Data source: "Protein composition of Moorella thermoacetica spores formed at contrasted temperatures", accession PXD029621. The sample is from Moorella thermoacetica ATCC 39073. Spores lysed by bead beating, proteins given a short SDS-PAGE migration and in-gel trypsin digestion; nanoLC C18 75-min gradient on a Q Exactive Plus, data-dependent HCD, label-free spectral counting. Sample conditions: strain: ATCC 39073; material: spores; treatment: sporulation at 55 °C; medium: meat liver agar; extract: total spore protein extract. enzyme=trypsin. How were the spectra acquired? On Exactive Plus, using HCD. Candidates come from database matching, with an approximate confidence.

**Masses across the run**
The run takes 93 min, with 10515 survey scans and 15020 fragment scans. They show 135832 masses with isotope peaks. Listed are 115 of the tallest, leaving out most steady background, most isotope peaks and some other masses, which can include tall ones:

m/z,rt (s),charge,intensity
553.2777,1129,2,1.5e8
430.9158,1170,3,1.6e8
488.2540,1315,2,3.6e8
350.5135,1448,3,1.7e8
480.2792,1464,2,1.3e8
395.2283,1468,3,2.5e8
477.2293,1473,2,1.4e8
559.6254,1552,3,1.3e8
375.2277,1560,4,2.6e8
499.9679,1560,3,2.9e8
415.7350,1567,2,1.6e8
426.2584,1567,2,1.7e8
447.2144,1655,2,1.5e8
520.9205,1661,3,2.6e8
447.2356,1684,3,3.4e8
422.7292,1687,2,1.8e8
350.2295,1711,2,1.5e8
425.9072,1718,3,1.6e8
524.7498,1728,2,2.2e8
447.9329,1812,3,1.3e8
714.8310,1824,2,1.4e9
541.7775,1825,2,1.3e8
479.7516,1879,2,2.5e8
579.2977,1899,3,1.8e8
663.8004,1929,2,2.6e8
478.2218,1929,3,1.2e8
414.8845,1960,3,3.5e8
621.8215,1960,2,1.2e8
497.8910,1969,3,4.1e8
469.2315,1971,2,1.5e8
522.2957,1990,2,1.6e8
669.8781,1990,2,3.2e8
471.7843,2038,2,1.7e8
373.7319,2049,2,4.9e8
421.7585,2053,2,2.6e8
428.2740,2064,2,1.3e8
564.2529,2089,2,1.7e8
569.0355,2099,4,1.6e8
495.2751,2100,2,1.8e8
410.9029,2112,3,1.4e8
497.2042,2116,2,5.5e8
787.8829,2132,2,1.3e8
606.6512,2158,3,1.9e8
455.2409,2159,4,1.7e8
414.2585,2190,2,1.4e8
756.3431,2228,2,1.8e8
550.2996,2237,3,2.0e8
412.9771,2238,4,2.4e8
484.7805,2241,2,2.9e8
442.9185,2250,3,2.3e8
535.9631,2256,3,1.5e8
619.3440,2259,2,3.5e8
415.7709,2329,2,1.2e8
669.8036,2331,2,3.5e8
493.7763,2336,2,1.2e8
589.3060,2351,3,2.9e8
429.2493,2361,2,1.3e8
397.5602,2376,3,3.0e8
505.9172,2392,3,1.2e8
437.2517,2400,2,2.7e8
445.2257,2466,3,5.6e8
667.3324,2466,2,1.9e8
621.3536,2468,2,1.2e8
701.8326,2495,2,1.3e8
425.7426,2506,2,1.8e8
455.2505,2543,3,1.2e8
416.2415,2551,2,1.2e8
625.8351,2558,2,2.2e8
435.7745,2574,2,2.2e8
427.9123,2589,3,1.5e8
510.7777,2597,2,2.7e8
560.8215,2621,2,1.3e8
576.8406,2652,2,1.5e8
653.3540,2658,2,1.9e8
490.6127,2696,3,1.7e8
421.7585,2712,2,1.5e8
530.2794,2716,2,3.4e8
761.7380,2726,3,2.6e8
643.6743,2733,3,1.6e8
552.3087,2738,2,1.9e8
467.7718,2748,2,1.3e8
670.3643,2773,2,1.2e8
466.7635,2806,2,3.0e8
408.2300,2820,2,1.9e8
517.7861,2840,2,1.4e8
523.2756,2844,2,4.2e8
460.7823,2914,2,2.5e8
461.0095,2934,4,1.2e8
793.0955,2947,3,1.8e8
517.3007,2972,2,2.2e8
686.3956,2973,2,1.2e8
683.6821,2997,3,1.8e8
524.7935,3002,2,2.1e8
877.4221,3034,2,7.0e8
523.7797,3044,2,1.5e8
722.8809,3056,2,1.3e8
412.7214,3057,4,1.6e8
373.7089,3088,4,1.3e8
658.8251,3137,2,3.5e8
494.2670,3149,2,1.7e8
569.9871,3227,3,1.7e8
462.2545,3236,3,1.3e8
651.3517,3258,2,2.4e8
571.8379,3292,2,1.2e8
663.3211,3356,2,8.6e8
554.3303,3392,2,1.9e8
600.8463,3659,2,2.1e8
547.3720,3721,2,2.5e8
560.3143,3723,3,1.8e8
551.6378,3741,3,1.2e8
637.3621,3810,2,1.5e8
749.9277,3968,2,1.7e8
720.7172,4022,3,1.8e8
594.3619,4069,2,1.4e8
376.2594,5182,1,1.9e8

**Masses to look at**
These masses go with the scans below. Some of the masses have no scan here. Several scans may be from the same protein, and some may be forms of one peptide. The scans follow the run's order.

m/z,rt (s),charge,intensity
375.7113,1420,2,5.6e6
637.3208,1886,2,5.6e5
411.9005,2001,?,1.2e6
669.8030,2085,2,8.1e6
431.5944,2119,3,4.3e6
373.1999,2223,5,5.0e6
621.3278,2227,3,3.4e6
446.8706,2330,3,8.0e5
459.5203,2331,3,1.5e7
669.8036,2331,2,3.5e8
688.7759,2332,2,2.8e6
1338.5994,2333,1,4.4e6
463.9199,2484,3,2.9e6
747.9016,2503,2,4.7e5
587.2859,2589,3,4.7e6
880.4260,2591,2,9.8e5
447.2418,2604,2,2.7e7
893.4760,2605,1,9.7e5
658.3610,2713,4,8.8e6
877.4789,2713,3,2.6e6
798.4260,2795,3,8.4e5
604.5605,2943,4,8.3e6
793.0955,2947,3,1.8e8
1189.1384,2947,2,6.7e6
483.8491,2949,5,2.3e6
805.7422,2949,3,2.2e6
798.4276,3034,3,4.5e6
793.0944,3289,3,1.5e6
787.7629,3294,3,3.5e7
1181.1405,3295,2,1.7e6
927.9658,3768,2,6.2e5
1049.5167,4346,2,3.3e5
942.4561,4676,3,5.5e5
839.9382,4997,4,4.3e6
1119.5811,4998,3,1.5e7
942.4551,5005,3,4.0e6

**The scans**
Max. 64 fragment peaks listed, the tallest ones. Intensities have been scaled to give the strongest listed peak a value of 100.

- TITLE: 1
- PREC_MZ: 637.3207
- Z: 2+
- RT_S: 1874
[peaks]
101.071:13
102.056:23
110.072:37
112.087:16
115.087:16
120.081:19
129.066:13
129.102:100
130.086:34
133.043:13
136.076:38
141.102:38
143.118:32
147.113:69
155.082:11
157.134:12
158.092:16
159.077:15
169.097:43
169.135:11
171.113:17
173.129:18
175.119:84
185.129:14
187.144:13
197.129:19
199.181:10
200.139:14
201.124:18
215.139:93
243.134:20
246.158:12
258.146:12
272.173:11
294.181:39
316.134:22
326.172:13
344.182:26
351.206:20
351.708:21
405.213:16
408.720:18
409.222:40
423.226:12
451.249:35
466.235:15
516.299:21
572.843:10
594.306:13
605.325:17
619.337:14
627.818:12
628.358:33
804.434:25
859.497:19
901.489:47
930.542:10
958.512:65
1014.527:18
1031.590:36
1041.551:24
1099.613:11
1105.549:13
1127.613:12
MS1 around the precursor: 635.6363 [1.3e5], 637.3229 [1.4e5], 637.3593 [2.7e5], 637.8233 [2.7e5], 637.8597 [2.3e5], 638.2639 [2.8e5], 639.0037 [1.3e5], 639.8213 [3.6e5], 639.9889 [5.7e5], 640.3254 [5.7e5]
Peptide call: PAM(+15.99)GPPLQYQR - 99%
From: Oxalate oxidoreductase subunit alpha (Moth_1592, Q2RI41)
Peak identities: 101.071 = Q immonium, 112.087 = R-NH3 immonium, 136.076 = Y immonium, 141.102 = a2, 158.092 = y1-NH3, 169.097 = b2, 175.119 = y1, 316.134 = b3, 405.213 = internal-LQY, 451.249 = y7^2, 466.235 = y3, 594.306 = y4, 605.325 = p-CH4SO^2, 804.434 = y6, 901.489 = y7, 958.512 = y8, 1041.551 = y9-CH4SO, 1105.549 = y9

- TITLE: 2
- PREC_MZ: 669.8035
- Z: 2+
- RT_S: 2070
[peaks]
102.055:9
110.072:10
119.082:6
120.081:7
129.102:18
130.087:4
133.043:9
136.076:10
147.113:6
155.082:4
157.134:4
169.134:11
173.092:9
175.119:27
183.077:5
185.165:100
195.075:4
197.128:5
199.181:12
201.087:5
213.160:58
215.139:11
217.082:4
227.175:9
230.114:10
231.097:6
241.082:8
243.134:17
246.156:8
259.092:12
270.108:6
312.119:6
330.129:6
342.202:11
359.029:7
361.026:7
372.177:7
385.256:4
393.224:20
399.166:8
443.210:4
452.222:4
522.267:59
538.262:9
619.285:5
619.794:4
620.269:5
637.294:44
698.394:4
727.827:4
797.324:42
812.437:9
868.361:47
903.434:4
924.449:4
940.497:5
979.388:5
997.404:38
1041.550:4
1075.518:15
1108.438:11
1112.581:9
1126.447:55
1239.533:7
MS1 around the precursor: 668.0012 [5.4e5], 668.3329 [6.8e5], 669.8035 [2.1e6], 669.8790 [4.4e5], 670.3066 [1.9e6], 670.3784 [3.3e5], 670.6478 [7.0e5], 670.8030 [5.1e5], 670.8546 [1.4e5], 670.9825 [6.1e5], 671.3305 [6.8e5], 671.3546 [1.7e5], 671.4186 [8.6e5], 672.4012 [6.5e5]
Peptide call: VLEEAC(+57.02)DEFAR - 99%
From: Oxalate oxidoreductase subunit alpha (Moth_1592, Q2RI41)
Peak identities: 102.055 = E immonium, 120.081 = F immonium, 133.043 = C(cam) immonium, 173.092 = internal-EA-CO, 175.119 = y1, 183.077 = internal-EA-H2O, 185.165 = a2, 201.087 = internal-EA, 213.160 = b2, 215.139 = internal-LE-CO, 231.097 = internal-EE-CO, 241.082 = internal-EE-H2O, 243.134 = internal-LE, 246.156 = y2, 259.092 = internal-EE, 312.119 = internal-EEA-H2O, 330.129 = internal-EEA, 342.202 = b3, 372.177 = internal-LEE, 393.224 = y3, 399.166 = y6^2, 522.267 = y4, 619.285 = y5-H2O, 620.269 = y10^2, 637.294 = y5, 797.324 = y6, 868.361 = y7, 979.388 = y8-H2O, 997.404 = y8, 1108.438 = y9-H2O, 1126.447 = y9, 1239.533 = y10

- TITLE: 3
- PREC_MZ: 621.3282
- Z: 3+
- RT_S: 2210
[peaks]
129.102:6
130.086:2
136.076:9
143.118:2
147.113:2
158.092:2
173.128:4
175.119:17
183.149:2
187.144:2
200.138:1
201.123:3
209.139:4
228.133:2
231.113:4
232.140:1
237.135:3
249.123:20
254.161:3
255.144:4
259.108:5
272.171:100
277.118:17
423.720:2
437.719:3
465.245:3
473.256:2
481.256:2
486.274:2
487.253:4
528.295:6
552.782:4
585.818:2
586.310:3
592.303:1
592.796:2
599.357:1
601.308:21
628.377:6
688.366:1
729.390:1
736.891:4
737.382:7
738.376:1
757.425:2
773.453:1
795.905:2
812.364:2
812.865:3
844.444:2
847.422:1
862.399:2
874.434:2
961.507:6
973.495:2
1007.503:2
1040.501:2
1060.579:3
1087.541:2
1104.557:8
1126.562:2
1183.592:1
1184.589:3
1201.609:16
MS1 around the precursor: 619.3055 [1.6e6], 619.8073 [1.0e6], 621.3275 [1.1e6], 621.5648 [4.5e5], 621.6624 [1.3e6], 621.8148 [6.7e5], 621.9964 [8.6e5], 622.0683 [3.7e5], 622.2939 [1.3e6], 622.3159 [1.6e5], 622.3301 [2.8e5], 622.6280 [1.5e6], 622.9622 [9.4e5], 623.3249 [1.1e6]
Peptide call: EFLPPYKNHHVLDPR - 99%
From: Oxalate oxidoreductase subunit alpha (Moth_1592, Q2RI41)
Peak identities: 136.076 = Y immonium, 158.092 = y1-NH3, 175.119 = y1, 209.139 = internal-HV-CO, 237.135 = internal-HV, 249.123 = a2, 254.161 = y2-H2O, 255.144 = y2-NH3, 259.108 = b2-H2O, 272.171 = y2, 277.118 = b2, 465.245 = internal-HVLD, 487.253 = b4, 599.357 = y5, 688.366 = y11^2, 729.390 = b12-H2O^2, 736.891 = y12^2, 795.905 = b13^2, 1126.562 = b9

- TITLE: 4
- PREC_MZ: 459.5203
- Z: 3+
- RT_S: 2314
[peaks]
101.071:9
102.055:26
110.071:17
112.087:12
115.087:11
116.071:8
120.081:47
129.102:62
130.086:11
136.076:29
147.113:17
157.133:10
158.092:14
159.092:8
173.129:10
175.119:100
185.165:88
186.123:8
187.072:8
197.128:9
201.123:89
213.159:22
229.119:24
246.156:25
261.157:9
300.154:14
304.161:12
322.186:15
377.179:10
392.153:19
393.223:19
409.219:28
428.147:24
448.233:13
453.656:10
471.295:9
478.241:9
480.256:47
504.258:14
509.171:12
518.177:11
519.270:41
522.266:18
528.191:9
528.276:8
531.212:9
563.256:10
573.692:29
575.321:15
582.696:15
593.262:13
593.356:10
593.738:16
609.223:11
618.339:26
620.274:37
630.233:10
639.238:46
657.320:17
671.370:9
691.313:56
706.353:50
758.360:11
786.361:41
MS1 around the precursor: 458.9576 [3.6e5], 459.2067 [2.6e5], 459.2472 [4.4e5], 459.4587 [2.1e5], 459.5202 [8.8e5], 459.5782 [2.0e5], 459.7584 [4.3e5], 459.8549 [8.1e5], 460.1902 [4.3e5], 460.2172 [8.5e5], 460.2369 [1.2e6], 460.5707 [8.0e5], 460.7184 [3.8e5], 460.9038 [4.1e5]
Relative to scan 2, the neutral mass is about 37.95 Da heavier. Shared peaks include scan 2's b2, y1, y2, y3 and y4. Moved by the same mass, divided by the ion's charge: scan 2's y10^2 to 639.238.
Peptide call: VLEEAC(+57.02)DEFAR, carrying a calcium ion in place of two protons (+37.947 Da) at an undetermined site - 90%
From: Oxalate oxidoreductase subunit alpha (Moth_1592, Q2RI41)
Peak identities: 102.055 = E immonium, 112.087 = R-NH3 immonium, 120.081 = F immonium, 158.092 = y1-NH3, 175.119 = y1, 185.165 = a2, 213.159 = b2, 246.156 = y2, 393.223 = y3, 453.656 = y7^2, 504.258 = y4-H2O, 509.171 = y8-H2O^2, 518.177 = y8^2, 522.266 = y4, 573.692 = y9-H2O^2, 582.696 = y9^2, 630.233 = y10-H2O^2, 639.238 = y10^2

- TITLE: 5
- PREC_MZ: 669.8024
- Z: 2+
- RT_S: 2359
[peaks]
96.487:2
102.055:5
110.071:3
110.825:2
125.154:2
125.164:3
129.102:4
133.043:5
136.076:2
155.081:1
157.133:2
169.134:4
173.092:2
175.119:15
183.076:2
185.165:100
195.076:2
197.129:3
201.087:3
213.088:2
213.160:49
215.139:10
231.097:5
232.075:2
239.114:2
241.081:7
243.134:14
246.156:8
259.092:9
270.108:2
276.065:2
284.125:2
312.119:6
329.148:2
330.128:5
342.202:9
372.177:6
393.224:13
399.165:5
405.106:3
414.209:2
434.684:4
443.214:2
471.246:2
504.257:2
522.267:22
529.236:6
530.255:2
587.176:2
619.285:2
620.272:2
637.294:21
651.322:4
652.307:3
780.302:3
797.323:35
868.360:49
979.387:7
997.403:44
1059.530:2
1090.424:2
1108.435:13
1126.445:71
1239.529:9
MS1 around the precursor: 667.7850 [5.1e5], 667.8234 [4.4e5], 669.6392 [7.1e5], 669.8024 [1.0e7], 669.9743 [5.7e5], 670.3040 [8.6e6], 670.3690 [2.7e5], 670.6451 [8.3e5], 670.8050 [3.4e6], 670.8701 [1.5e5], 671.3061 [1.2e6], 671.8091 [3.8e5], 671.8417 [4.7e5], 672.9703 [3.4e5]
Same precursor as scan 2, but 5 min later. The peaks in common include scan 2's y5, y6, y6^2, y7, y8, y9, y10 and y10^2.
Peptide call: VLEEAC(+57.02)DEFAR - 99%
From: Oxalate oxidoreductase subunit alpha (Moth_1592, Q2RI41)
Peak identities: 102.055 = E immonium, 133.043 = C(cam) immonium, 173.092 = internal-EA-CO, 175.119 = y1, 183.076 = internal-EA-H2O, 185.165 = a2, 201.087 = internal-EA, 213.160 = b2, 215.139 = internal-LE-CO, 231.097 = internal-EE-CO, 232.075 = internal-AC(+57.02), 241.081 = internal-EE-H2O, 243.134 = internal-LE, 246.156 = y2, 259.092 = internal-EE, 276.065 = internal-C(+57.02)D, 312.119 = internal-EEA-H2O, 330.128 = internal-EEA, 342.202 = b3, 372.177 = internal-LEE, 393.224 = y3, 399.165 = y6^2, 405.106 = internal-C(+57.02)DE, 434.684 = y7^2, 443.214 = internal-LEEA, 471.246 = b4, 504.257 = y4-H2O, 522.267 = y4, 619.285 = y5-H2O, 620.272 = y10^2, 637.294 = y5, 780.302 = y6-NH3, 797.323 = y6, 868.360 = y7, 979.387 = y8-H2O, 997.403 = y8, 1108.435 = y9-H2O, 1126.445 = y9, 1239.529 = y10

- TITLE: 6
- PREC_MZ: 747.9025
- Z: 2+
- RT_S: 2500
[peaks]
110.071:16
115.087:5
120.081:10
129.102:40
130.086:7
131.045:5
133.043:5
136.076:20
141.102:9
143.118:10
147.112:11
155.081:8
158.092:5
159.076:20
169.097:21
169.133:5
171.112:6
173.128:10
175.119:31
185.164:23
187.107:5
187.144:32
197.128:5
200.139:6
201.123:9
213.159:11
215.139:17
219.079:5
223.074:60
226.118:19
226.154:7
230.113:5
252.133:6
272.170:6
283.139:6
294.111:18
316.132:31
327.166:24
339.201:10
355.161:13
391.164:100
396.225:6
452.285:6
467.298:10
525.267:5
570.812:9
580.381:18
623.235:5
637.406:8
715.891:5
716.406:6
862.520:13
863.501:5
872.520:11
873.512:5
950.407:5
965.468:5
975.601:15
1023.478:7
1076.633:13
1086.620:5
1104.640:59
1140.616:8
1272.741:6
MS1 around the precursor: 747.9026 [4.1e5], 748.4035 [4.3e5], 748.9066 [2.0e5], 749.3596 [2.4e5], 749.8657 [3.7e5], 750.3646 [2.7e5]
Peptide call: KPQIIGPQIEPAM(+15.99)G - 99%
From: Oxalate oxidoreductase subunit alpha (Moth_1592, Q2RI41)
Peak identities: 159.076 = y2-CH4SO, 223.074 = y2, 226.154 = b2, 230.113 = y3-CH4SO, 283.139 = internal-GPQ, 294.111 = y3, 316.132 = internal-PAM(+15.99), 327.166 = y4-CH4SO, 339.201 = internal-PQI, 391.164 = y4, 396.225 = internal-IGPQ, 452.285 = internal-PQII, 467.298 = b4, 580.381 = b5, 637.406 = b6, 862.520 = b8, 975.601 = b9, 1086.620 = b10-H2O, 1104.640 = b10, 1272.741 = b12

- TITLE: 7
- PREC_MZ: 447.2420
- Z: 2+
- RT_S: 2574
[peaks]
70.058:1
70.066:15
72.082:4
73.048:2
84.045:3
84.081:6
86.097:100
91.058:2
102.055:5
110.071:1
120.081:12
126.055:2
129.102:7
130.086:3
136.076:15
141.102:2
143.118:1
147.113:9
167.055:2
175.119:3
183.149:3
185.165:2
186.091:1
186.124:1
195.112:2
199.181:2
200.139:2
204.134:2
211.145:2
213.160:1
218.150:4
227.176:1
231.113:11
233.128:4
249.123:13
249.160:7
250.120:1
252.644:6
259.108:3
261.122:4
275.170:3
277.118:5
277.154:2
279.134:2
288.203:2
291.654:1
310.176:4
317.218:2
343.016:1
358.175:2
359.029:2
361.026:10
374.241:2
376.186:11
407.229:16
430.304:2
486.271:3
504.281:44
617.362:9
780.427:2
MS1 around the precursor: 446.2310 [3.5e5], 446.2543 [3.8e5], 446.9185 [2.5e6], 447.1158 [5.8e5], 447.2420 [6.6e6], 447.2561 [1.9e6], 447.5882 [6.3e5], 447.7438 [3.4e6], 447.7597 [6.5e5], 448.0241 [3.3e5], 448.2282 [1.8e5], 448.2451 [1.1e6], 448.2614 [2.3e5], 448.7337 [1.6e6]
Peptide call: EFLPPYK - 99%
From: Oxalate oxidoreductase subunit alpha (Moth_1592, Q2RI41)
Peak identities: 70.066 = P immonium, 84.045 = E-H2O immonium, 84.081 = K-NH3 immonium, 86.097 = L/I immonium, 102.055 = a1, 120.081 = F immonium, 129.102 = y1-H2O, 130.086 = y1-NH3, 136.076 = Y immonium, 147.113 = y1, 183.149 = internal-LP-CO, 195.112 = internal-PP, 211.145 = internal-LP, 233.128 = internal-PY-CO, 249.123 = a2, 252.644 = y4^2, 259.108 = b2-H2O, 261.122 = internal-PY, 277.118 = b2, 310.176 = y2, 358.175 = internal-PPY, 407.229 = y3, 486.271 = y4-H2O, 504.281 = y4, 617.362 = y5

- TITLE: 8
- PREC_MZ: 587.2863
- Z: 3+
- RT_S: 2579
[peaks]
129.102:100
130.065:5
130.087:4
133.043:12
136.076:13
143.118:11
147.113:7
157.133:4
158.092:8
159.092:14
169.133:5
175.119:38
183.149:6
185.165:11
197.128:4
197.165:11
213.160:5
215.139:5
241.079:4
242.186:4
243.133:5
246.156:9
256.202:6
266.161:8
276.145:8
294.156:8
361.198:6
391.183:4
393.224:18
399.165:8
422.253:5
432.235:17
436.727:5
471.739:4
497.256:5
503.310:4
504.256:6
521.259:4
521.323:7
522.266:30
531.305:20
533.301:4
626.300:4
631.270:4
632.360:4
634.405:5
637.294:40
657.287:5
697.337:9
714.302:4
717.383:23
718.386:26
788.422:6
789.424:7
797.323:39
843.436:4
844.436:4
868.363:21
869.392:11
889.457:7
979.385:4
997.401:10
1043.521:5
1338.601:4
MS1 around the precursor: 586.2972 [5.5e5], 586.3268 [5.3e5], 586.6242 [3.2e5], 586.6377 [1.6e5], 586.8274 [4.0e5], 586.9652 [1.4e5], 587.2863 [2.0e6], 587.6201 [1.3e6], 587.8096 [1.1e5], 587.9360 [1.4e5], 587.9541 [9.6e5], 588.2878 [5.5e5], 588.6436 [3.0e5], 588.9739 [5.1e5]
Compared with scan 2, this peptide measures about 421.24 Da heavier. The peaks in common include that scan's y2, y3, y4, y5, y6, y6^2, y7 and y8. Moved by the same mass: scan 2's b2 to 634.405 (b6 here).
Peptide call: GVHKVLEEAC(+57.02)DEFAR - 99%
From: Oxalate oxidoreductase subunit alpha (Moth_1592, Q2RI41)
Peak identities: 129.102 = a2, 133.043 = C(cam) immonium, 158.092 = y1-NH3, 175.119 = y1, 185.165 = internal-VL-CO, 213.160 = internal-VL, 215.139 = internal-LE-CO, 243.133 = internal-LE, 246.156 = y2, 266.161 = a3, 276.145 = b3-H2O, 294.156 = b3, 393.224 = y3, 399.165 = y6^2, 422.253 = b4, 503.310 = b5-H2O, 504.256 = y4-H2O, 521.323 = b5, 522.266 = y4, 634.405 = b6, 637.294 = y5, 797.323 = y6, 868.363 = y7, 979.385 = y8-H2O, 997.401 = y8, 1338.601 = y11

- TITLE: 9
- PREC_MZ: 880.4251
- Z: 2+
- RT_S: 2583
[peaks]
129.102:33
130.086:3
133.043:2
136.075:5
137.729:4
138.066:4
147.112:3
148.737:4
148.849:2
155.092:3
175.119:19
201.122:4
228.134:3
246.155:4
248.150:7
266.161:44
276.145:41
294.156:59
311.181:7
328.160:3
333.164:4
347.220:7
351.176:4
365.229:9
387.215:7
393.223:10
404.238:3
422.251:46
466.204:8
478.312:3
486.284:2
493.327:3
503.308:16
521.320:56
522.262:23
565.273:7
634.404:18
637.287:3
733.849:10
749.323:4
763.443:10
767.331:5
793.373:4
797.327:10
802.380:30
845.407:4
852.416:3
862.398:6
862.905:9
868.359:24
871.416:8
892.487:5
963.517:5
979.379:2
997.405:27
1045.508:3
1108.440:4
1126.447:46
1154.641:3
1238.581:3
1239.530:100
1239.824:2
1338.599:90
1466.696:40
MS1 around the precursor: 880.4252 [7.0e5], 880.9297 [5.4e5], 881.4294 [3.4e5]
Same neutral mass as scan 8, in a different charge state and at about the same time. Shared peaks include scan 8's y2, y3, y4, y5, y6, y7, y8 and y11.
Peptide call: GVHKVLEEAC(+57.02)DEFAR - 99%
From: Oxalate oxidoreductase subunit alpha (Moth_1592, Q2RI41)
Peak identities: 129.102 = a2, 133.043 = C(cam) immonium, 175.119 = y1, 246.155 = y2, 266.161 = a3, 276.145 = b3-H2O, 294.156 = b3, 365.229 = internal-VHK, 393.223 = y3, 404.238 = b4-H2O, 422.251 = b4, 478.312 = internal-HKVL, 493.327 = a5, 503.308 = b5-H2O, 521.320 = b5, 522.262 = y4, 634.404 = b6, 637.287 = y5, 733.849 = y12^2, 763.443 = b7, 793.373 = b14^2, 797.327 = y6, 802.380 = y13^2, 868.359 = y7, 871.416 = p-H2O^2, 892.487 = b8, 963.517 = b9, 997.405 = y8, 1108.440 = y9-H2O, 1126.447 = y9, 1238.581 = b11, 1239.530 = y10, 1338.599 = y11, 1466.696 = y12

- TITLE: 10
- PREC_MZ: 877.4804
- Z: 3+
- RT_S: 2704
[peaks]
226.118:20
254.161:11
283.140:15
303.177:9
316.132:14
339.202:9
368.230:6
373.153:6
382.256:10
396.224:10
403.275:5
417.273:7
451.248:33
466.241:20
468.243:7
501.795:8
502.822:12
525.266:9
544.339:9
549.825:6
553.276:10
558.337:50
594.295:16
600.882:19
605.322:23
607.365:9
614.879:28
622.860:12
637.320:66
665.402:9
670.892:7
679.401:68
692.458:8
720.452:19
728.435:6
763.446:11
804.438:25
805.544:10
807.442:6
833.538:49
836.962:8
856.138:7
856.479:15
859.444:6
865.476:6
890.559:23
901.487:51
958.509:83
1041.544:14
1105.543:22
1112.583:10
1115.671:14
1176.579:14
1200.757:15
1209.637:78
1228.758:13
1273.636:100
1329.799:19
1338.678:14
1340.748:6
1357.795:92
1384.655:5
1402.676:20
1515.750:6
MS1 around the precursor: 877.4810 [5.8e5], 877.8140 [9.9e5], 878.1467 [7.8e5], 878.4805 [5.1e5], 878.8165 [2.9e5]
Relative to scan 1, the neutral mass is about 1356.79 Da heavier. Shared peaks include that scan's y3, y4, y6, y7, y7^2, y8 and y9.
Peptide call: PRKPQIIGPQIEPAM(+15.99)GPPLQYQR - 99%
From: Oxalate oxidoreductase subunit alpha (Moth_1592, Q2RI41)
Peak identities: 226.118 = internal-PQ, 254.161 = b2, 283.140 = internal-GPQ, 303.177 = y2, 316.132 = internal-PAM(+15.99), 339.202 = internal-PQI, 373.153 = internal-PAM(+15.99)G, 382.256 = b3, 396.224 = internal-IGPQ, 417.273 = b7^2, 451.248 = y7^2, 466.241 = y3, 468.243 = internal-PQIE, 549.825 = b10-NH3^2, 553.276 = y9^2, 558.337 = b10^2, 594.295 = y4, 605.322 = y11-CH4SO^2, 607.365 = b5, 614.879 = b11^2, 637.320 = y11^2, 670.892 = b12-NH3^2, 679.401 = b12^2, 692.458 = a6, 720.452 = b6, 763.446 = b14^2, 804.438 = y6, 805.544 = a7, 833.538 = b7, 836.962 = b15^2, 865.476 = b16^2, 890.559 = b8, 901.487 = y7, 958.509 = y8, 1041.544 = y9-CH4SO, 1105.543 = y9, 1112.583 = y10-CH4SO, 1115.671 = b10, 1176.579 = y10, 1200.757 = a11, 1209.637 = y11-CH4SO, 1228.758 = b11, 1273.636 = y11, 1329.799 = a12, 1338.678 = y12-CH4SO, 1357.795 = b12, 1384.655 = y12-H2O, 1402.676 = y12, 1515.750 = y13

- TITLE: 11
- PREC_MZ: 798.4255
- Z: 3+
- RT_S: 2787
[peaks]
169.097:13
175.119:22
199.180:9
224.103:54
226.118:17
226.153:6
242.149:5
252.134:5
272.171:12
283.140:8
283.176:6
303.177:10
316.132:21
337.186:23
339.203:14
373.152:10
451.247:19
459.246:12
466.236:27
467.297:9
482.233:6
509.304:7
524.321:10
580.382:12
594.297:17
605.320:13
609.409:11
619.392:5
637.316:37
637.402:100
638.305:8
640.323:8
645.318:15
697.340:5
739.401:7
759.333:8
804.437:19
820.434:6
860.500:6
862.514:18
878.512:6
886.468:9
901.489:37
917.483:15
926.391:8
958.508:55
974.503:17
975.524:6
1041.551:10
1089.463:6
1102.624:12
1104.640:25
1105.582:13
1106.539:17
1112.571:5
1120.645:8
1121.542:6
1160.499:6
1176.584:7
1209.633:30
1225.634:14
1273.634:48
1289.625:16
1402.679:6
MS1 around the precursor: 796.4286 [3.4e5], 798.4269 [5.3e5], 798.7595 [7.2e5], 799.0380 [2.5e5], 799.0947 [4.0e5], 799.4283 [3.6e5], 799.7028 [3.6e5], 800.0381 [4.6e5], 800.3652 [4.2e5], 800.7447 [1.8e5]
Compared with scan 10, this peptide measures about 237.16 Da lighter. Recurring here: that scan's y2, y3, y4, y6, y7, y7^2 and y8.
Peptide call: KPQIIGPQIEPAM(+31.99)GPPLQYQR - 90%
From: Oxalate oxidoreductase subunit alpha (Moth_1592, Q2RI41)
Peak identities: 169.097 = b3-NH3^2, 175.119 = y1, 226.118 = internal-PQ, 226.153 = b2, 242.149 = internal-QI, 252.134 = internal-GPP, 283.140 = internal-GPQ, 303.177 = y2, 337.186 = b3-NH3, 339.203 = internal-PQI, 451.247 = y7^2, 466.236 = y3, 467.297 = b4, 509.304 = internal-PQIIG, 580.382 = b5, 594.297 = y4, 609.409 = a6, 619.392 = b6-H2O, 637.402 = b6, 645.318 = y11^2, 804.437 = y6, 862.514 = b8, 901.489 = y7, 958.508 = y8, 1104.640 = b10, 1121.542 = y9, 1289.625 = y11

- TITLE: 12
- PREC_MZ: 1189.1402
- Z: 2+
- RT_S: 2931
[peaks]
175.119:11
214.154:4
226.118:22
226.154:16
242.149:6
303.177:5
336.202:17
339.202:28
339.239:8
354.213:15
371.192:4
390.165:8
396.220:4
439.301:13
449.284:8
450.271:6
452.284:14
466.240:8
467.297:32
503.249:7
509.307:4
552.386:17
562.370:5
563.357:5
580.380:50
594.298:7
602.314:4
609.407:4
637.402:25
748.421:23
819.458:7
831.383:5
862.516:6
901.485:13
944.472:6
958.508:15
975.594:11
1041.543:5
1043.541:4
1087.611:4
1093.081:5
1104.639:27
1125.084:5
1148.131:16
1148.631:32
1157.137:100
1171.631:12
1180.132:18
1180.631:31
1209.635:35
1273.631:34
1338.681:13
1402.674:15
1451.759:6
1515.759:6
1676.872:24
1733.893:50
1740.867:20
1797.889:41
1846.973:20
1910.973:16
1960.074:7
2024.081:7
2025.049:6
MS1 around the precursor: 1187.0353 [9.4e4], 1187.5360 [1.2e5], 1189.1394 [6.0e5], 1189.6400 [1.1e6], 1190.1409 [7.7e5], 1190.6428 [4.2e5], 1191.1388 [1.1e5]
Against scan 10, the neutral mass is about 253.15 Da lighter. Shared peaks include scan 10's y2, y3, y4, y7, y8, y11, y12 and y13. Shifted by that mass: scan 10's b5 to 354.213 (b3 here), b6 to 467.297 (b4 here), b7 to 580.380 (b5 here), b8 to 637.402 (b6 here), b10 to 862.516 (b8 here).
Peptide call: KPQIIGPQIEPAM(+15.99)GPPLQYQR - 99%
From: Oxalate oxidoreductase subunit alpha (Moth_1592, Q2RI41)
Peak identities: 175.119 = y1, 214.154 = internal-QI-CO, 226.118 = internal-PQ, 226.154 = b2, 242.149 = internal-QI, 303.177 = y2, 336.202 = b3-H2O, 339.202 = internal-PQI, 354.213 = b3, 371.192 = internal-QIE, 396.220 = internal-IGPQ, 439.301 = a4, 449.284 = b4-H2O, 450.271 = b4-NH3, 452.284 = internal-PQII, 466.240 = y3, 467.297 = b4, 509.307 = internal-PQIIG, 552.386 = a5, 562.370 = b5-H2O, 563.357 = b5-NH3, 580.380 = b5, 594.298 = y4, 609.407 = a6, 637.402 = b6, 862.516 = b8, 901.485 = y7, 958.508 = y8, 975.594 = b9, 1041.543 = y9-CH4SO, 1087.611 = b10-NH3, 1093.081 = b20-H2O^2, 1104.639 = b10, 1125.084 = y20^2, 1157.137 = p-CH4SO^2, 1180.132 = p-H2O^2, 1180.631 = p-NH3^2, 1209.635 = y11-CH4SO, 1273.631 = y11, 1338.681 = y12-CH4SO, 1402.674 = y12, 1451.759 = y13-CH4SO, 1515.759 = y13, 1676.872 = y15-CH4SO, 1733.893 = y16-CH4SO, 1740.867 = y15, 1797.889 = y16, 1846.973 = y17-CH4SO, 1910.973 = y17

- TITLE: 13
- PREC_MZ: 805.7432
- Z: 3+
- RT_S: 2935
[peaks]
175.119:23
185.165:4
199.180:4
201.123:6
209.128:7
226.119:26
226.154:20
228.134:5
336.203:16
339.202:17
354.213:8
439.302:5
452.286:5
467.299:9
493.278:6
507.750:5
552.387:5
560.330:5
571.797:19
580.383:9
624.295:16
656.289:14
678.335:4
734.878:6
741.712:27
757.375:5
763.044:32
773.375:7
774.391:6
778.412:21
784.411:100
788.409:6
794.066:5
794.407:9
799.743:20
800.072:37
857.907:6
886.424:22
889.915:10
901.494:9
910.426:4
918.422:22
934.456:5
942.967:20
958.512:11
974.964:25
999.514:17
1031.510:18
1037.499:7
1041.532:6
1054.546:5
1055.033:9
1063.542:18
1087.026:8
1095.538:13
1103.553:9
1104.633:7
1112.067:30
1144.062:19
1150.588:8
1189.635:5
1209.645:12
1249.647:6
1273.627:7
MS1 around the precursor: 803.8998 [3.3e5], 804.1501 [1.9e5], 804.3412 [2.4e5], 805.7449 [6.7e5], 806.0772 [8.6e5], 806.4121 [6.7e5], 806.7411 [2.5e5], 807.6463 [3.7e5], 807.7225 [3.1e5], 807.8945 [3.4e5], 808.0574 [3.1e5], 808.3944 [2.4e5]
Relative to scan 12, this peptide measures about 37.94 Da heavier. The peaks in common include scan 12's b2, b3, b4, b5, y1, y7, y8 and y11. Shifted by that mass, divided by the ion's charge: scan 12's y20^2 to 1144.062.
Peptide call: KPQIIGPQIEPAM(+15.99)GPPLQYQR, carrying a calcium ion in place of two protons (+37.947 Da) at an undetermined site - 90%
From: Oxalate oxidoreductase subunit alpha (Moth_1592, Q2RI41)
Peak identities: 175.119 = y1, 209.128 = b2-NH3, 226.154 = b2, 336.203 = b3-H2O, 339.202 = internal-PQI, 354.213 = b3, 439.302 = a4, 452.286 = internal-PQII, 467.299 = b4, 552.387 = a5, 571.797 = b10^2, 580.383 = b5, 763.044 = y20^3, 784.411 = p-CH4SO^3, 799.743 = p-H2O^3, 800.072 = p-NH3^3, 886.424 = y16-CH4SO^2, 889.915 = y15^2, 901.494 = y7, 918.422 = y16^2, 942.967 = y17-CH4SO^2, 958.512 = y8, 974.964 = y17^2, 999.514 = y18-CH4SO^2, 1031.510 = y18^2, 1063.542 = y19-CH4SO^2, 1087.026 = y19-NH3^2, 1095.538 = y19^2, 1112.067 = y20-CH4SO^2, 1144.062 = y20^2, 1273.627 = y11

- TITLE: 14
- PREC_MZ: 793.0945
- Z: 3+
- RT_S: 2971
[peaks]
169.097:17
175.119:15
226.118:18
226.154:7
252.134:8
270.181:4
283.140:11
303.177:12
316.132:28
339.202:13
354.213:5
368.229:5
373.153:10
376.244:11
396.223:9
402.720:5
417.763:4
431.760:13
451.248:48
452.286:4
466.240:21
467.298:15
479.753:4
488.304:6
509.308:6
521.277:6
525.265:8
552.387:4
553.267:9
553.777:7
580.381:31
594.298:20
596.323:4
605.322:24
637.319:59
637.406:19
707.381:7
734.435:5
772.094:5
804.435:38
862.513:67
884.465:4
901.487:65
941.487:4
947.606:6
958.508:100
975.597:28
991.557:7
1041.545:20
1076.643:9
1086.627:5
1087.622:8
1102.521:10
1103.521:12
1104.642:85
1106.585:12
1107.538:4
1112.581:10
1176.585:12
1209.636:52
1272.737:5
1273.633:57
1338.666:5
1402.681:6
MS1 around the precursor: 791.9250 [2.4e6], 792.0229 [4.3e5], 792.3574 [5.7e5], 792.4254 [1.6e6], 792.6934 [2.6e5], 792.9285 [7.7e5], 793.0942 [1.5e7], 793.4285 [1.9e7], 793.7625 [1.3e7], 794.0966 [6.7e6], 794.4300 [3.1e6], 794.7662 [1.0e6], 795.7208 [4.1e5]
The same neutral mass as scan 12, at another charge. Shared peaks include scan 12's y1, y2, y3, y4, y7, y8, y11 and y12.
Peptide call: KPQIIGPQIEPAM(+15.99)GPPLQYQR - 99%
From: Oxalate oxidoreductase subunit alpha (Moth_1592, Q2RI41)
Peak identities: 169.097 = b3-NH3^2, 175.119 = y1, 226.118 = internal-PQ, 226.154 = b2, 252.134 = internal-GPP, 283.140 = internal-GPQ, 303.177 = y2, 316.132 = internal-PAM(+15.99), 339.202 = internal-PQI, 354.213 = b3, 373.153 = internal-PAM(+15.99)G, 396.223 = internal-IGPQ, 402.720 = y6^2, 431.760 = b8^2, 451.248 = y7^2, 452.286 = internal-PQII, 466.240 = y3, 467.298 = b4, 479.753 = y8^2, 488.304 = b9^2, 509.308 = internal-PQIIG, 552.387 = a5, 580.381 = b5, 594.298 = y4, 605.322 = y11-CH4SO^2, 637.319 = y11^2, 637.406 = b6, 707.381 = y5, 804.435 = y6, 862.513 = b8, 884.465 = y7-NH3, 901.487 = y7, 941.487 = y8-NH3, 947.606 = a9, 958.508 = y8, 975.597 = b9, 1041.545 = y9-CH4SO, 1076.643 = a10, 1086.627 = b10-H2O, 1087.622 = b10-NH3, 1104.642 = b10, 1112.581 = y10-CH4SO, 1176.585 = y10, 1209.636 = y11-CH4SO, 1272.737 = b12, 1273.633 = y11, 1402.681 = y12

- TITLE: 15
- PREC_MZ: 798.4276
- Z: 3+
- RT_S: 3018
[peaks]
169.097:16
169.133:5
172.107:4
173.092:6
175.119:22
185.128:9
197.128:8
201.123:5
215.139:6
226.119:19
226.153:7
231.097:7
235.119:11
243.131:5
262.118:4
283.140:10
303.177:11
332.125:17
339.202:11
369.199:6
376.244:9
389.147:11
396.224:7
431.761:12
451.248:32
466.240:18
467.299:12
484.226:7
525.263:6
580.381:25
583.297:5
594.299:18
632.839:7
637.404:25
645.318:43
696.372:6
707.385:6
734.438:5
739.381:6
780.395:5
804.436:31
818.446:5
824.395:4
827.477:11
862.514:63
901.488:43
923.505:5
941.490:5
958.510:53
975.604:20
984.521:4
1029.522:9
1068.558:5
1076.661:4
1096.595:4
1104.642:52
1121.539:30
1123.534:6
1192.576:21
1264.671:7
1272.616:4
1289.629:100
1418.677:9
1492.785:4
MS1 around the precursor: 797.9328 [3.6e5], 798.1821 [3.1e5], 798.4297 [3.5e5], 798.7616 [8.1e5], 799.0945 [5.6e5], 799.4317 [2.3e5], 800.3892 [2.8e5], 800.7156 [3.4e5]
The same precursor as scan 11, but 4 min later. Shared peaks include that scan's y4, y6, y7, y7^2, y8, y9, y11 and y11^2.
Peptide call: KPQIIGPQIEPAM(+31.99)GPPLQYQR - 90%
From: Oxalate oxidoreductase subunit alpha (Moth_1592, Q2RI41)
Peak identities: 169.097 = b3-NH3^2, 175.119 = y1, 226.119 = internal-PQ, 226.153 = b2, 283.140 = internal-GPQ, 303.177 = y2, 332.125 = internal-PAM(+31.99), 339.202 = internal-PQI, 389.147 = internal-PAM(+31.99)G, 396.224 = internal-IGPQ, 431.761 = b8^2, 451.248 = y7^2, 466.240 = y3, 467.299 = b4, 580.381 = b5, 594.299 = y4, 637.404 = b6, 645.318 = y11^2, 707.385 = y5, 804.436 = y6, 862.514 = b8, 901.488 = y7, 941.490 = y8-NH3, 958.510 = y8, 975.604 = b9, 1104.642 = b10, 1121.539 = y9, 1192.576 = y10, 1289.629 = y11, 1418.677 = y12, 1492.785 = b14

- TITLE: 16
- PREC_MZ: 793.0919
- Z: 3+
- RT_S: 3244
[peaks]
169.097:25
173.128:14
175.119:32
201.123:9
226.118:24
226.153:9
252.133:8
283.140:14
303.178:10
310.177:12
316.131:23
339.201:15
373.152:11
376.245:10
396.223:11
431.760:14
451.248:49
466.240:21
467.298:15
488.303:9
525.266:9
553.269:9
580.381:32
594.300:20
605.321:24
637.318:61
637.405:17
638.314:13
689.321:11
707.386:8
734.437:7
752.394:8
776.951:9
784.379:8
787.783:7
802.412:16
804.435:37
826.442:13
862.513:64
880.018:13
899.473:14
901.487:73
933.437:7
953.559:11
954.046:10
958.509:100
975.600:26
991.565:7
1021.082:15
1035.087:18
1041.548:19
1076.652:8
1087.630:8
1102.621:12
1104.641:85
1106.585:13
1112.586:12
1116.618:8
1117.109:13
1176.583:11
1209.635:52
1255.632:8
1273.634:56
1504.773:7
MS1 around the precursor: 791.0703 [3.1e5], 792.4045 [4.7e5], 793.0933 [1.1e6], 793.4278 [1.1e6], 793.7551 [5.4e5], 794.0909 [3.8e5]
Same precursor as scan 14, but 5 min later. The peaks in common include scan 14's y5, y6, y7, y7^2, y8, y10, y11 and y11^2.
Peptide call: KPQIIGPQIEPAM(+15.99)GPPLQYQR - 99%
From: Oxalate oxidoreductase subunit alpha (Moth_1592, Q2RI41)
Peak identities: 169.097 = b3-NH3^2, 175.119 = y1, 226.118 = internal-PQ, 226.153 = b2, 252.133 = internal-GPP, 283.140 = internal-GPQ, 303.178 = y2, 316.131 = internal-PAM(+15.99), 339.201 = internal-PQI, 373.152 = internal-PAM(+15.99)G, 396.223 = internal-IGPQ, 431.760 = b8^2, 451.248 = y7^2, 466.240 = y3, 467.298 = b4, 488.303 = b9^2, 580.381 = b5, 594.300 = y4, 605.321 = y11-CH4SO^2, 637.318 = y11^2, 637.405 = b6, 707.386 = y5, 804.435 = y6, 862.513 = b8, 901.487 = y7, 958.509 = y8, 975.600 = b9, 1041.548 = y9-CH4SO, 1076.652 = a10, 1104.641 = b10, 1112.586 = y10-CH4SO, 1176.583 = y10, 1209.635 = y11-CH4SO, 1273.634 = y11

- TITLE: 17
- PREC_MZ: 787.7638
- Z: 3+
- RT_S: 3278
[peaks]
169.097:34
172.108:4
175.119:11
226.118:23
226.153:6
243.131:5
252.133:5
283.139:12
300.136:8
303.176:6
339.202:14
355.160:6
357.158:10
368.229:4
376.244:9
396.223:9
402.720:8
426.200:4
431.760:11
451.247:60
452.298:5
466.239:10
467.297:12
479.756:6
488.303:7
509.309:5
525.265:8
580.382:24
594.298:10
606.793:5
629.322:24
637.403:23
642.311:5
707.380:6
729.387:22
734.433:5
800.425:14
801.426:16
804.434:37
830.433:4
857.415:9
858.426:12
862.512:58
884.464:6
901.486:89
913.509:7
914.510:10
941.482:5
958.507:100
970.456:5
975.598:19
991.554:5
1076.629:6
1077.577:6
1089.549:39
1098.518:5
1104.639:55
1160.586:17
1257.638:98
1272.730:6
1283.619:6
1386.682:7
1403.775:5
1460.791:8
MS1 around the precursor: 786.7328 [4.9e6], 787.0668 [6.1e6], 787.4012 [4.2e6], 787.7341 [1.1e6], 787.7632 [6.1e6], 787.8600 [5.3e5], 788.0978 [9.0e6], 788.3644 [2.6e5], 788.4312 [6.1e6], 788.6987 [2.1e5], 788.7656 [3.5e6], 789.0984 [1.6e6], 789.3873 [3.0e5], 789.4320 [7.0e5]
Compared with scan 16, the neutral mass is about 15.98 Da lighter. The peaks in common include that scan's y2, y3, y4, y5, y6, y7, y7^2 and y8. Shifted by that mass, divided by the ion's charge: scan 16's y10 to 1160.586, y11 to 1257.638, y11^2 to 629.322.
Peptide call: KPQIIGPQIEPAMGPPLQYQR - 99%
From: Oxalate oxidoreductase subunit alpha (Moth_1592, Q2RI41)
Peak identities: 169.097 = b3-NH3^2, 175.119 = y1, 226.118 = internal-PQ, 226.153 = b2, 243.131 = internal-IE, 252.133 = internal-GPP, 283.139 = internal-GPQ, 300.136 = internal-PAM, 303.176 = y2, 339.202 = internal-PQI, 357.158 = internal-PAMG, 396.223 = internal-IGPQ, 402.720 = y6^2, 431.760 = b8^2, 451.247 = y7^2, 466.239 = y3, 467.297 = b4, 479.756 = y8^2, 488.303 = b9^2, 509.309 = internal-PQIIG, 580.382 = b5, 594.298 = y4, 629.322 = y11^2, 637.403 = b6, 707.380 = y5, 804.434 = y6, 862.512 = b8, 884.464 = y7-NH3, 901.486 = y7, 941.482 = y8-NH3, 958.507 = y8, 975.598 = b9, 1089.549 = y9, 1104.639 = b10, 1160.586 = y10, 1257.638 = y11, 1272.730 = b12, 1386.682 = y12, 1403.775 = b13, 1460.791 = b14

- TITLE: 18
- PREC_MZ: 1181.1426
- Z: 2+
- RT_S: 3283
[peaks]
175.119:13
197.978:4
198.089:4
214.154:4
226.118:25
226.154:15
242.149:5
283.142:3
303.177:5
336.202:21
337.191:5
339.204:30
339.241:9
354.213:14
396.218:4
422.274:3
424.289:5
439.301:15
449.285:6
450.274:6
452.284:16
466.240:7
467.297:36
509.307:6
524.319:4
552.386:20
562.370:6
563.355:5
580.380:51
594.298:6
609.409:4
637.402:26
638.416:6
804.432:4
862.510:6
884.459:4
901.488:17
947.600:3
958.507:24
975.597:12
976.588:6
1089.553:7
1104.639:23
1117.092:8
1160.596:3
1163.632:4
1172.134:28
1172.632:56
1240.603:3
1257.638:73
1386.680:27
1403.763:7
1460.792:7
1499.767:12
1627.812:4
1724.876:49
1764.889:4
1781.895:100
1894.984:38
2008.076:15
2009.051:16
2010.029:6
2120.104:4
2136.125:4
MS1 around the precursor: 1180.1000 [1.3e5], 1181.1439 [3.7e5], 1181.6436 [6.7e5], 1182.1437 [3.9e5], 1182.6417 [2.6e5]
The same neutral mass as scan 17, in a different charge state and at about the same time. The peaks in common include scan 17's y4, y6, y7, y8, y9, y10, y11 and y12.
Peptide call: KPQIIGPQIEPAMGPPLQYQR - 99%
From: Oxalate oxidoreductase subunit alpha (Moth_1592, Q2RI41)
Peak identities: 175.119 = y1, 214.154 = internal-QI-CO, 226.118 = internal-PQ, 226.154 = b2, 242.149 = internal-QI, 283.142 = internal-GPQ, 303.177 = y2, 336.202 = b3-H2O, 339.204 = internal-PQI, 354.213 = b3, 439.301 = a4, 449.285 = b4-H2O, 450.274 = b4-NH3, 452.284 = internal-PQII, 466.240 = y3, 467.297 = b4, 509.307 = internal-PQIIG, 552.386 = a5, 562.370 = b5-H2O, 563.355 = b5-NH3, 580.380 = b5, 594.298 = y4, 609.409 = a6, 637.402 = b6, 804.432 = y6, 862.510 = b8, 884.459 = y7-NH3, 901.488 = y7, 947.600 = a9, 958.507 = y8, 975.597 = b9, 1089.553 = y9, 1104.639 = b10, 1117.092 = y20^2, 1160.596 = y10, 1172.134 = p-H2O^2, 1172.632 = p-NH3^2, 1240.603 = y11-NH3, 1257.638 = y11, 1386.680 = y12, 1403.763 = b13, 1460.792 = b14, 1499.767 = y13, 1627.812 = y14, 1724.876 = y15, 1781.895 = y16, 1894.984 = y17, 2008.076 = y18, 2136.125 = y19

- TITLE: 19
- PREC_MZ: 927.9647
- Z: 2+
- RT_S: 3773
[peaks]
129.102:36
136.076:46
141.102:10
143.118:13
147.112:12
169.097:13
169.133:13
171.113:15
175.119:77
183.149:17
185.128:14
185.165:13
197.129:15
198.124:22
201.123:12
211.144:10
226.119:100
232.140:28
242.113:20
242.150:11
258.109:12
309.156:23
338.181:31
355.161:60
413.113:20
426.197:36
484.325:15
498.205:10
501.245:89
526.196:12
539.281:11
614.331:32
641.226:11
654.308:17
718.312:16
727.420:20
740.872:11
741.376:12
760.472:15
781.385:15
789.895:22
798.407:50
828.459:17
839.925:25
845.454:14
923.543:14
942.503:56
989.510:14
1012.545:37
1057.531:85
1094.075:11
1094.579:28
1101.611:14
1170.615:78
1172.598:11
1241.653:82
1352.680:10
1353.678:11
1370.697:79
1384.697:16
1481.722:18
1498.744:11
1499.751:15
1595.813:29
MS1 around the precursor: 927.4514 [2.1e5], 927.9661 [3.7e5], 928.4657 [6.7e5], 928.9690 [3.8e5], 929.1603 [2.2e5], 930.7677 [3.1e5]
Peptide call: ASTPQEALDNTLIYYR - 99%
From: Oxalate oxidoreductase subunit alpha (Moth_1592, Q2RI41)
Peak identities: 136.076 = Y immonium, 175.119 = y1, 185.128 = internal-AL, 198.124 = internal-PQ-CO, 226.119 = internal-PQ, 242.113 = b3-H2O, 258.109 = internal-QE, 338.181 = y2, 355.161 = internal-PQE, 426.197 = internal-PQEA, 501.245 = y3, 539.281 = internal-PQEAL, 614.331 = y4, 654.308 = internal-PQEALD, 727.420 = y5, 740.872 = y12-H2O^2, 741.376 = y12-NH3^2, 789.895 = y13-NH3^2, 798.407 = b8, 828.459 = y6, 839.925 = y14-H2O^2, 942.503 = y7, 1057.531 = y8, 1170.615 = y9, 1241.653 = y10, 1352.680 = y11-H2O, 1353.678 = y11-NH3, 1370.697 = y11, 1481.722 = y12-NH3, 1498.744 = y12, 1499.751 = b14-H2O, 1595.813 = y13

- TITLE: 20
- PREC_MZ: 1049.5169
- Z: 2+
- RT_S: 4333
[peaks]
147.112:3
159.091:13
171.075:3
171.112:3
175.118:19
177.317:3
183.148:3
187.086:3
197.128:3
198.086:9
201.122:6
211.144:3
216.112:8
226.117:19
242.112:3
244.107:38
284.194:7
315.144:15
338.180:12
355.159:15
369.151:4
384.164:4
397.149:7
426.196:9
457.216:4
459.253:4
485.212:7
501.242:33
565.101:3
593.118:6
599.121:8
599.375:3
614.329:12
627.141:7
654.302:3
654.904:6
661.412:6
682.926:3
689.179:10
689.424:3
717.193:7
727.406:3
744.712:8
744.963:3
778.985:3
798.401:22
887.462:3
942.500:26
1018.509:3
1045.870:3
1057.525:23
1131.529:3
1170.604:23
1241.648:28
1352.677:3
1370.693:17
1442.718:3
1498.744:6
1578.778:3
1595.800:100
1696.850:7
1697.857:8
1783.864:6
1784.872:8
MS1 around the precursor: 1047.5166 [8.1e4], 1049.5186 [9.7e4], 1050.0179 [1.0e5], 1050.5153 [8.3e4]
Relative to scan 19, this peptide measures about 243.10 Da heavier. The peaks in common include scan 19's y5, y7, y8, y9, y10, y11, y12 and y13.
Peptide call: GWASTPQEALDNTLIYYR - 99%
From: Oxalate oxidoreductase subunit alpha (Moth_1592, Q2RI41)
Peak identities: 159.091 = W immonium, 175.118 = y1, 216.112 = a2, 226.117 = internal-PQ, 244.107 = b2, 315.144 = b3, 338.180 = y2, 355.159 = internal-PQE, 384.164 = b4-H2O, 426.196 = internal-PQEA, 485.212 = b5-H2O, 501.242 = y3, 614.329 = y4, 654.302 = internal-PQEALD, 727.406 = y5, 798.401 = y13^2, 942.500 = y7, 1057.525 = y8, 1170.604 = y9, 1241.648 = y10, 1352.677 = y11-H2O, 1370.693 = y11, 1498.744 = y12, 1578.778 = y13-NH3, 1595.800 = y13, 1696.850 = y14, 1697.857 = y14+i, 1783.864 = y15, 1784.872 = y15+i

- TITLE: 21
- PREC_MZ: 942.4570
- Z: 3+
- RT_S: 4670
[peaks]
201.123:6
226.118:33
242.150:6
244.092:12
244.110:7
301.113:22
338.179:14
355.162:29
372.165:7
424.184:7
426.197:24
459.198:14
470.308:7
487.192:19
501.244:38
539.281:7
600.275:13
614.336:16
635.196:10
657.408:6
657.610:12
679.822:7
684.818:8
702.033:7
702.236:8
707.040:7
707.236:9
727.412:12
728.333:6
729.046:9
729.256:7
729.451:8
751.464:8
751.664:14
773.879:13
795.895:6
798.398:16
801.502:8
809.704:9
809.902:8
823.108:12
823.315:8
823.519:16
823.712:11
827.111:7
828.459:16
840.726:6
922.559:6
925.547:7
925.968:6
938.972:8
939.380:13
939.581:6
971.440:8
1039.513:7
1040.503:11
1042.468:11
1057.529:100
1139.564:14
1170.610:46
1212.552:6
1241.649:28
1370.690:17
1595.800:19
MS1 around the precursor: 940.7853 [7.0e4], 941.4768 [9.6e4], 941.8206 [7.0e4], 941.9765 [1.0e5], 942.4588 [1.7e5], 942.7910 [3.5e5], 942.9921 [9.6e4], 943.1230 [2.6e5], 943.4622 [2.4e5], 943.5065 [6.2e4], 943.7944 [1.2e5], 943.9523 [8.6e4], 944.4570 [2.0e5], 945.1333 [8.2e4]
Relative to scan 20, this peptide measures about 727.33 Da heavier. The peaks in common include scan 20's y3, y5, y8, y9, y10, y11, y13 and y13^2. Shifted by that mass: that scan's b2 to 971.440 (b8 here), b3 to 1042.468 (b9 here).
Peptide call: DQGWIQGWASTPQEALDNTLIYYR - 99%
From: Oxalate oxidoreductase subunit alpha (Moth_1592, Q2RI41)
Peak identities: 226.118 = internal-PQ, 242.150 = internal-IQ, 244.092 = b2, 301.113 = b3, 338.179 = y2, 355.162 = internal-PQE, 372.165 = internal-QGW, 426.197 = internal-PQEA, 459.198 = a4, 487.192 = b4, 501.244 = y3, 539.281 = internal-PQEAL, 600.275 = b5, 727.412 = y5, 728.333 = b6, 798.398 = y13^2, 828.459 = y6, 971.440 = b8, 1039.513 = y8-H2O, 1040.503 = y8-NH3, 1042.468 = b9, 1057.529 = y8, 1170.610 = y9, 1241.649 = y10, 1370.690 = y11, 1595.800 = y13

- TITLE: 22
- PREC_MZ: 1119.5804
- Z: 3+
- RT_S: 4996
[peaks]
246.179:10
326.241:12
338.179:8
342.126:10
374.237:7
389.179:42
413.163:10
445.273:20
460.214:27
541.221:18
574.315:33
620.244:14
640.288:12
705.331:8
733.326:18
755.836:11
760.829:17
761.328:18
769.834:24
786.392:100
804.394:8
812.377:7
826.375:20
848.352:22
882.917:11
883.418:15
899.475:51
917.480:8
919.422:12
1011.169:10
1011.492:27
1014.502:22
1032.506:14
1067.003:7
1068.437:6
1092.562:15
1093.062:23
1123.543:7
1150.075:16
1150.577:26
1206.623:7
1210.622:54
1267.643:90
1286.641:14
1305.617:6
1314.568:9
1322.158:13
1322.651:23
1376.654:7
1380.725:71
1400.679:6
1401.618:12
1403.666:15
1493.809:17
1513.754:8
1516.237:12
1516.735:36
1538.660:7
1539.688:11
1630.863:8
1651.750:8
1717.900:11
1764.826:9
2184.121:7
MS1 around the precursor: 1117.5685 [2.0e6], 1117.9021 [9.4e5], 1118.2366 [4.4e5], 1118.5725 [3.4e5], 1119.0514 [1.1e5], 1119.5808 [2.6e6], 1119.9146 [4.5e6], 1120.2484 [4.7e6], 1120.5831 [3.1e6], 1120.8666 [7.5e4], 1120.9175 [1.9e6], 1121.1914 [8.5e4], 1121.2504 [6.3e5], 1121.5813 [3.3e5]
Peptide call: VLLPQYAC(+57.02)LDGYFVSHILGPVDIPDEAQVK - 99%
From: Oxalate oxidoreductase subunit alpha (Moth_1592, Q2RI41)
Peak identities: 246.179 = y2, 326.241 = b3, 338.179 = internal-SHI, 342.126 = internal-PDE, 374.237 = y3, 389.179 = internal-PQY, 413.163 = internal-PDEA, 445.273 = y4, 460.214 = internal-PQYA, 541.221 = internal-PDEAQ, 574.315 = y5, 620.244 = internal-PQYAC(+57.02), 640.288 = internal-PDEAQV, 733.326 = internal-PQYAC(+57.02)L, 786.392 = y7, 899.475 = y8, 1014.502 = y9, 1092.562 = y20^2, 1093.062 = y20^2+i, 1150.075 = y21^2, 1150.577 = y21^2+i, 1206.623 = y22^2, 1210.622 = y11, 1267.643 = y12, 1286.641 = y23^2, 1322.158 = y24^2, 1322.651 = y24^2+i, 1376.654 = b12-NH3, 1380.725 = y13, 1493.809 = y14, 1516.237 = y27^2, 1516.735 = y27^2+i, 1630.863 = y15, 1717.900 = y16, 2184.121 = y20

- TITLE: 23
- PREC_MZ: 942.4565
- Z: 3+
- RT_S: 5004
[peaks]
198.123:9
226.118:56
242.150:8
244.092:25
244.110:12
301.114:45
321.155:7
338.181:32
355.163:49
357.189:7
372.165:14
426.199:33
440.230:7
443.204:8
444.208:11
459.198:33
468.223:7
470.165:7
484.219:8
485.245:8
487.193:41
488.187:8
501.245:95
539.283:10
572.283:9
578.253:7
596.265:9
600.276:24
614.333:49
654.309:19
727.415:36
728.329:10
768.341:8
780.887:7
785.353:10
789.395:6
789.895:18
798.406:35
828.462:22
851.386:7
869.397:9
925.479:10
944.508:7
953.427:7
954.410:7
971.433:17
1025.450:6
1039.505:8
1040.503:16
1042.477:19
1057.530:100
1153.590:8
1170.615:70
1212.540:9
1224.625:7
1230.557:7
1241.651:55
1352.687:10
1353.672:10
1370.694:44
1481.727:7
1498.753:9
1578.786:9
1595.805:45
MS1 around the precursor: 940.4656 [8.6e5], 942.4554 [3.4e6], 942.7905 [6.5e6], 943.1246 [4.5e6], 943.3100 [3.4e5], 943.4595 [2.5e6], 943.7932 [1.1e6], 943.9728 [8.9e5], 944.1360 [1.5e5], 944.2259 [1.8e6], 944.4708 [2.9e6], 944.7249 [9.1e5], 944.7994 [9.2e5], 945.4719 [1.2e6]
The same precursor as scan 21, but 6 min later. Recurring here: that scan's y5, y6, y8, y9, y10, y11, y13 and y13^2.
Peptide call: DQGWIQGWASTPQEALDNTLIYYR - 99%
From: Oxalate oxidoreductase subunit alpha (Moth_1592, Q2RI41)
Peak identities: 198.123 = internal-PQ-CO, 226.118 = internal-PQ, 242.150 = internal-IQ, 244.092 = b2, 301.114 = b3, 321.155 = y2-NH3, 338.181 = y2, 355.163 = internal-PQE, 357.189 = internal-GWI, 372.165 = internal-QGW, 426.199 = internal-PQEA, 443.204 = internal-QGWA, 444.208 = internal-LDNT, 459.198 = a4, 470.165 = b4-NH3, 484.219 = y3-NH3, 487.193 = b4, 501.245 = y3, 539.283 = internal-PQEAL, 572.283 = a5, 600.276 = b5, 614.333 = y4, 654.309 = internal-PQEALD, 727.415 = y5, 728.329 = b6, 785.353 = b7, 789.395 = y13-H2O^2, 789.895 = y13-NH3^2, 798.406 = y13^2, 828.462 = y6, 925.479 = y7-NH3, 953.427 = b8-H2O, 954.410 = b8-NH3, 971.433 = b8, 1025.450 = b9-NH3, 1040.503 = y8-NH3, 1042.477 = b9, 1057.530 = y8, 1153.590 = y9-NH3, 1170.615 = y9, 1212.540 = b11-H2O, 1224.625 = y10-NH3, 1230.557 = b11, 1241.651 = y10, 1352.687 = y11-H2O, 1353.672 = y11-NH3, 1370.694 = y11, 1481.727 = y12-NH3, 1498.753 = y12, 1578.786 = y13-NH3, 1595.805 = y13

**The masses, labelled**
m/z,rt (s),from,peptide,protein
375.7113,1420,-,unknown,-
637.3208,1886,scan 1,PAM(+15.99)GPPLQYQR,Moth_1592
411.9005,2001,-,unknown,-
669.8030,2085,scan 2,VLEEAC(+57.02)DEFAR,Moth_1592
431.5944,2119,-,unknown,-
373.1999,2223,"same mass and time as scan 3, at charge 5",EFLPPYKNHHVLDPR,Moth_1592
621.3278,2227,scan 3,EFLPPYKNHHVLDPR,Moth_1592
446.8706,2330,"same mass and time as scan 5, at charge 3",VLEEAC(+57.02)DEFAR,Moth_1592
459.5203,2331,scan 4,VLEEAC(+57.02)DEFAR with a calcium ion in place of two protons (+37.947 Da) (unlocalised),Moth_1592
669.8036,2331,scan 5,VLEEAC(+57.02)DEFAR,Moth_1592
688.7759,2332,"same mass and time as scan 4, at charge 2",VLEEAC(+57.02)DEFAR + a calcium ion in place of two protons (+37.947 Da) (site open),Moth_1592
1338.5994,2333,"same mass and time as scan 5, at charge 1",VLEEAC(+57.02)DEFAR,Moth_1592
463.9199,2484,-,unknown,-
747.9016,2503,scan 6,KPQIIGPQIEPAM(+15.99)G,Moth_1592
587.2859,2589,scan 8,GVHKVLEEAC(+57.02)DEFAR,Moth_1592
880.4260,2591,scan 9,GVHKVLEEAC(+57.02)DEFAR,Moth_1592
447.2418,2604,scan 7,EFLPPYK,Moth_1592
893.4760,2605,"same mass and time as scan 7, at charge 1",EFLPPYK,Moth_1592
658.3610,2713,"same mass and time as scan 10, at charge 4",PRKPQIIGPQIEPAM(+15.99)GPPLQYQR,Moth_1592
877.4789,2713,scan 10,PRKPQIIGPQIEPAM(+15.99)GPPLQYQR,Moth_1592
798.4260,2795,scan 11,KPQIIGPQIEPAM(+31.99)GPPLQYQR,Moth_1592
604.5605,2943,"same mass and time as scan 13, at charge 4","KPQIIGPQIEPAM(+15.99)GPPLQYQR, carrying a calcium ion in place of two protons (+37.947 Da) at an undetermined site",Moth_1592
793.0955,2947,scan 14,KPQIIGPQIEPAM(+15.99)GPPLQYQR,Moth_1592
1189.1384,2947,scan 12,KPQIIGPQIEPAM(+15.99)GPPLQYQR,Moth_1592
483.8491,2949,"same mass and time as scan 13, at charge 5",KPQIIGPQIEPAM(+15.99)GPPLQYQR with a calcium ion in place of two protons (+37.947 Da) (unlocalised),Moth_1592
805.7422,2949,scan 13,KPQIIGPQIEPAM(+15.99)GPPLQYQR with a calcium ion in place of two protons (+37.947 Da) (unlocalised),Moth_1592
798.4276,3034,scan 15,KPQIIGPQIEPAM(+31.99)GPPLQYQR,Moth_1592
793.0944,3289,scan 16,KPQIIGPQIEPAM(+15.99)GPPLQYQR,Moth_1592
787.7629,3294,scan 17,KPQIIGPQIEPAMGPPLQYQR,Moth_1592
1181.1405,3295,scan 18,KPQIIGPQIEPAMGPPLQYQR,Moth_1592
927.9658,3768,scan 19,ASTPQEALDNTLIYYR,Moth_1592
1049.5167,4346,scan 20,GWASTPQEALDNTLIYYR,Moth_1592
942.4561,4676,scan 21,DQGWIQGWASTPQEALDNTLIYYR,Moth_1592
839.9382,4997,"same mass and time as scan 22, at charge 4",VLLPQYAC(+57.02)LDGYFVSHILGPVDIPDEAQVK,Moth_1592
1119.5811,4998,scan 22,VLLPQYAC(+57.02)LDGYFVSHILGPVDIPDEAQVK,Moth_1592
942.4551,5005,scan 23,DQGWIQGWASTPQEALDNTLIYYR,Moth_1592

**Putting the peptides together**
- Scans 1, 2, 3, 4, 5, 6, 7, 8, 9, 10, 11, 12, 13, 14, 15, 16, 17, 18, 19, 20, 21, 22 and 23: 12 peptides of Oxalate oxidoreductase subunit alpha (Moth_1592, Q2RI41). These scans cover residues 129-152, 159-224 and 230-244 of its 395 residues.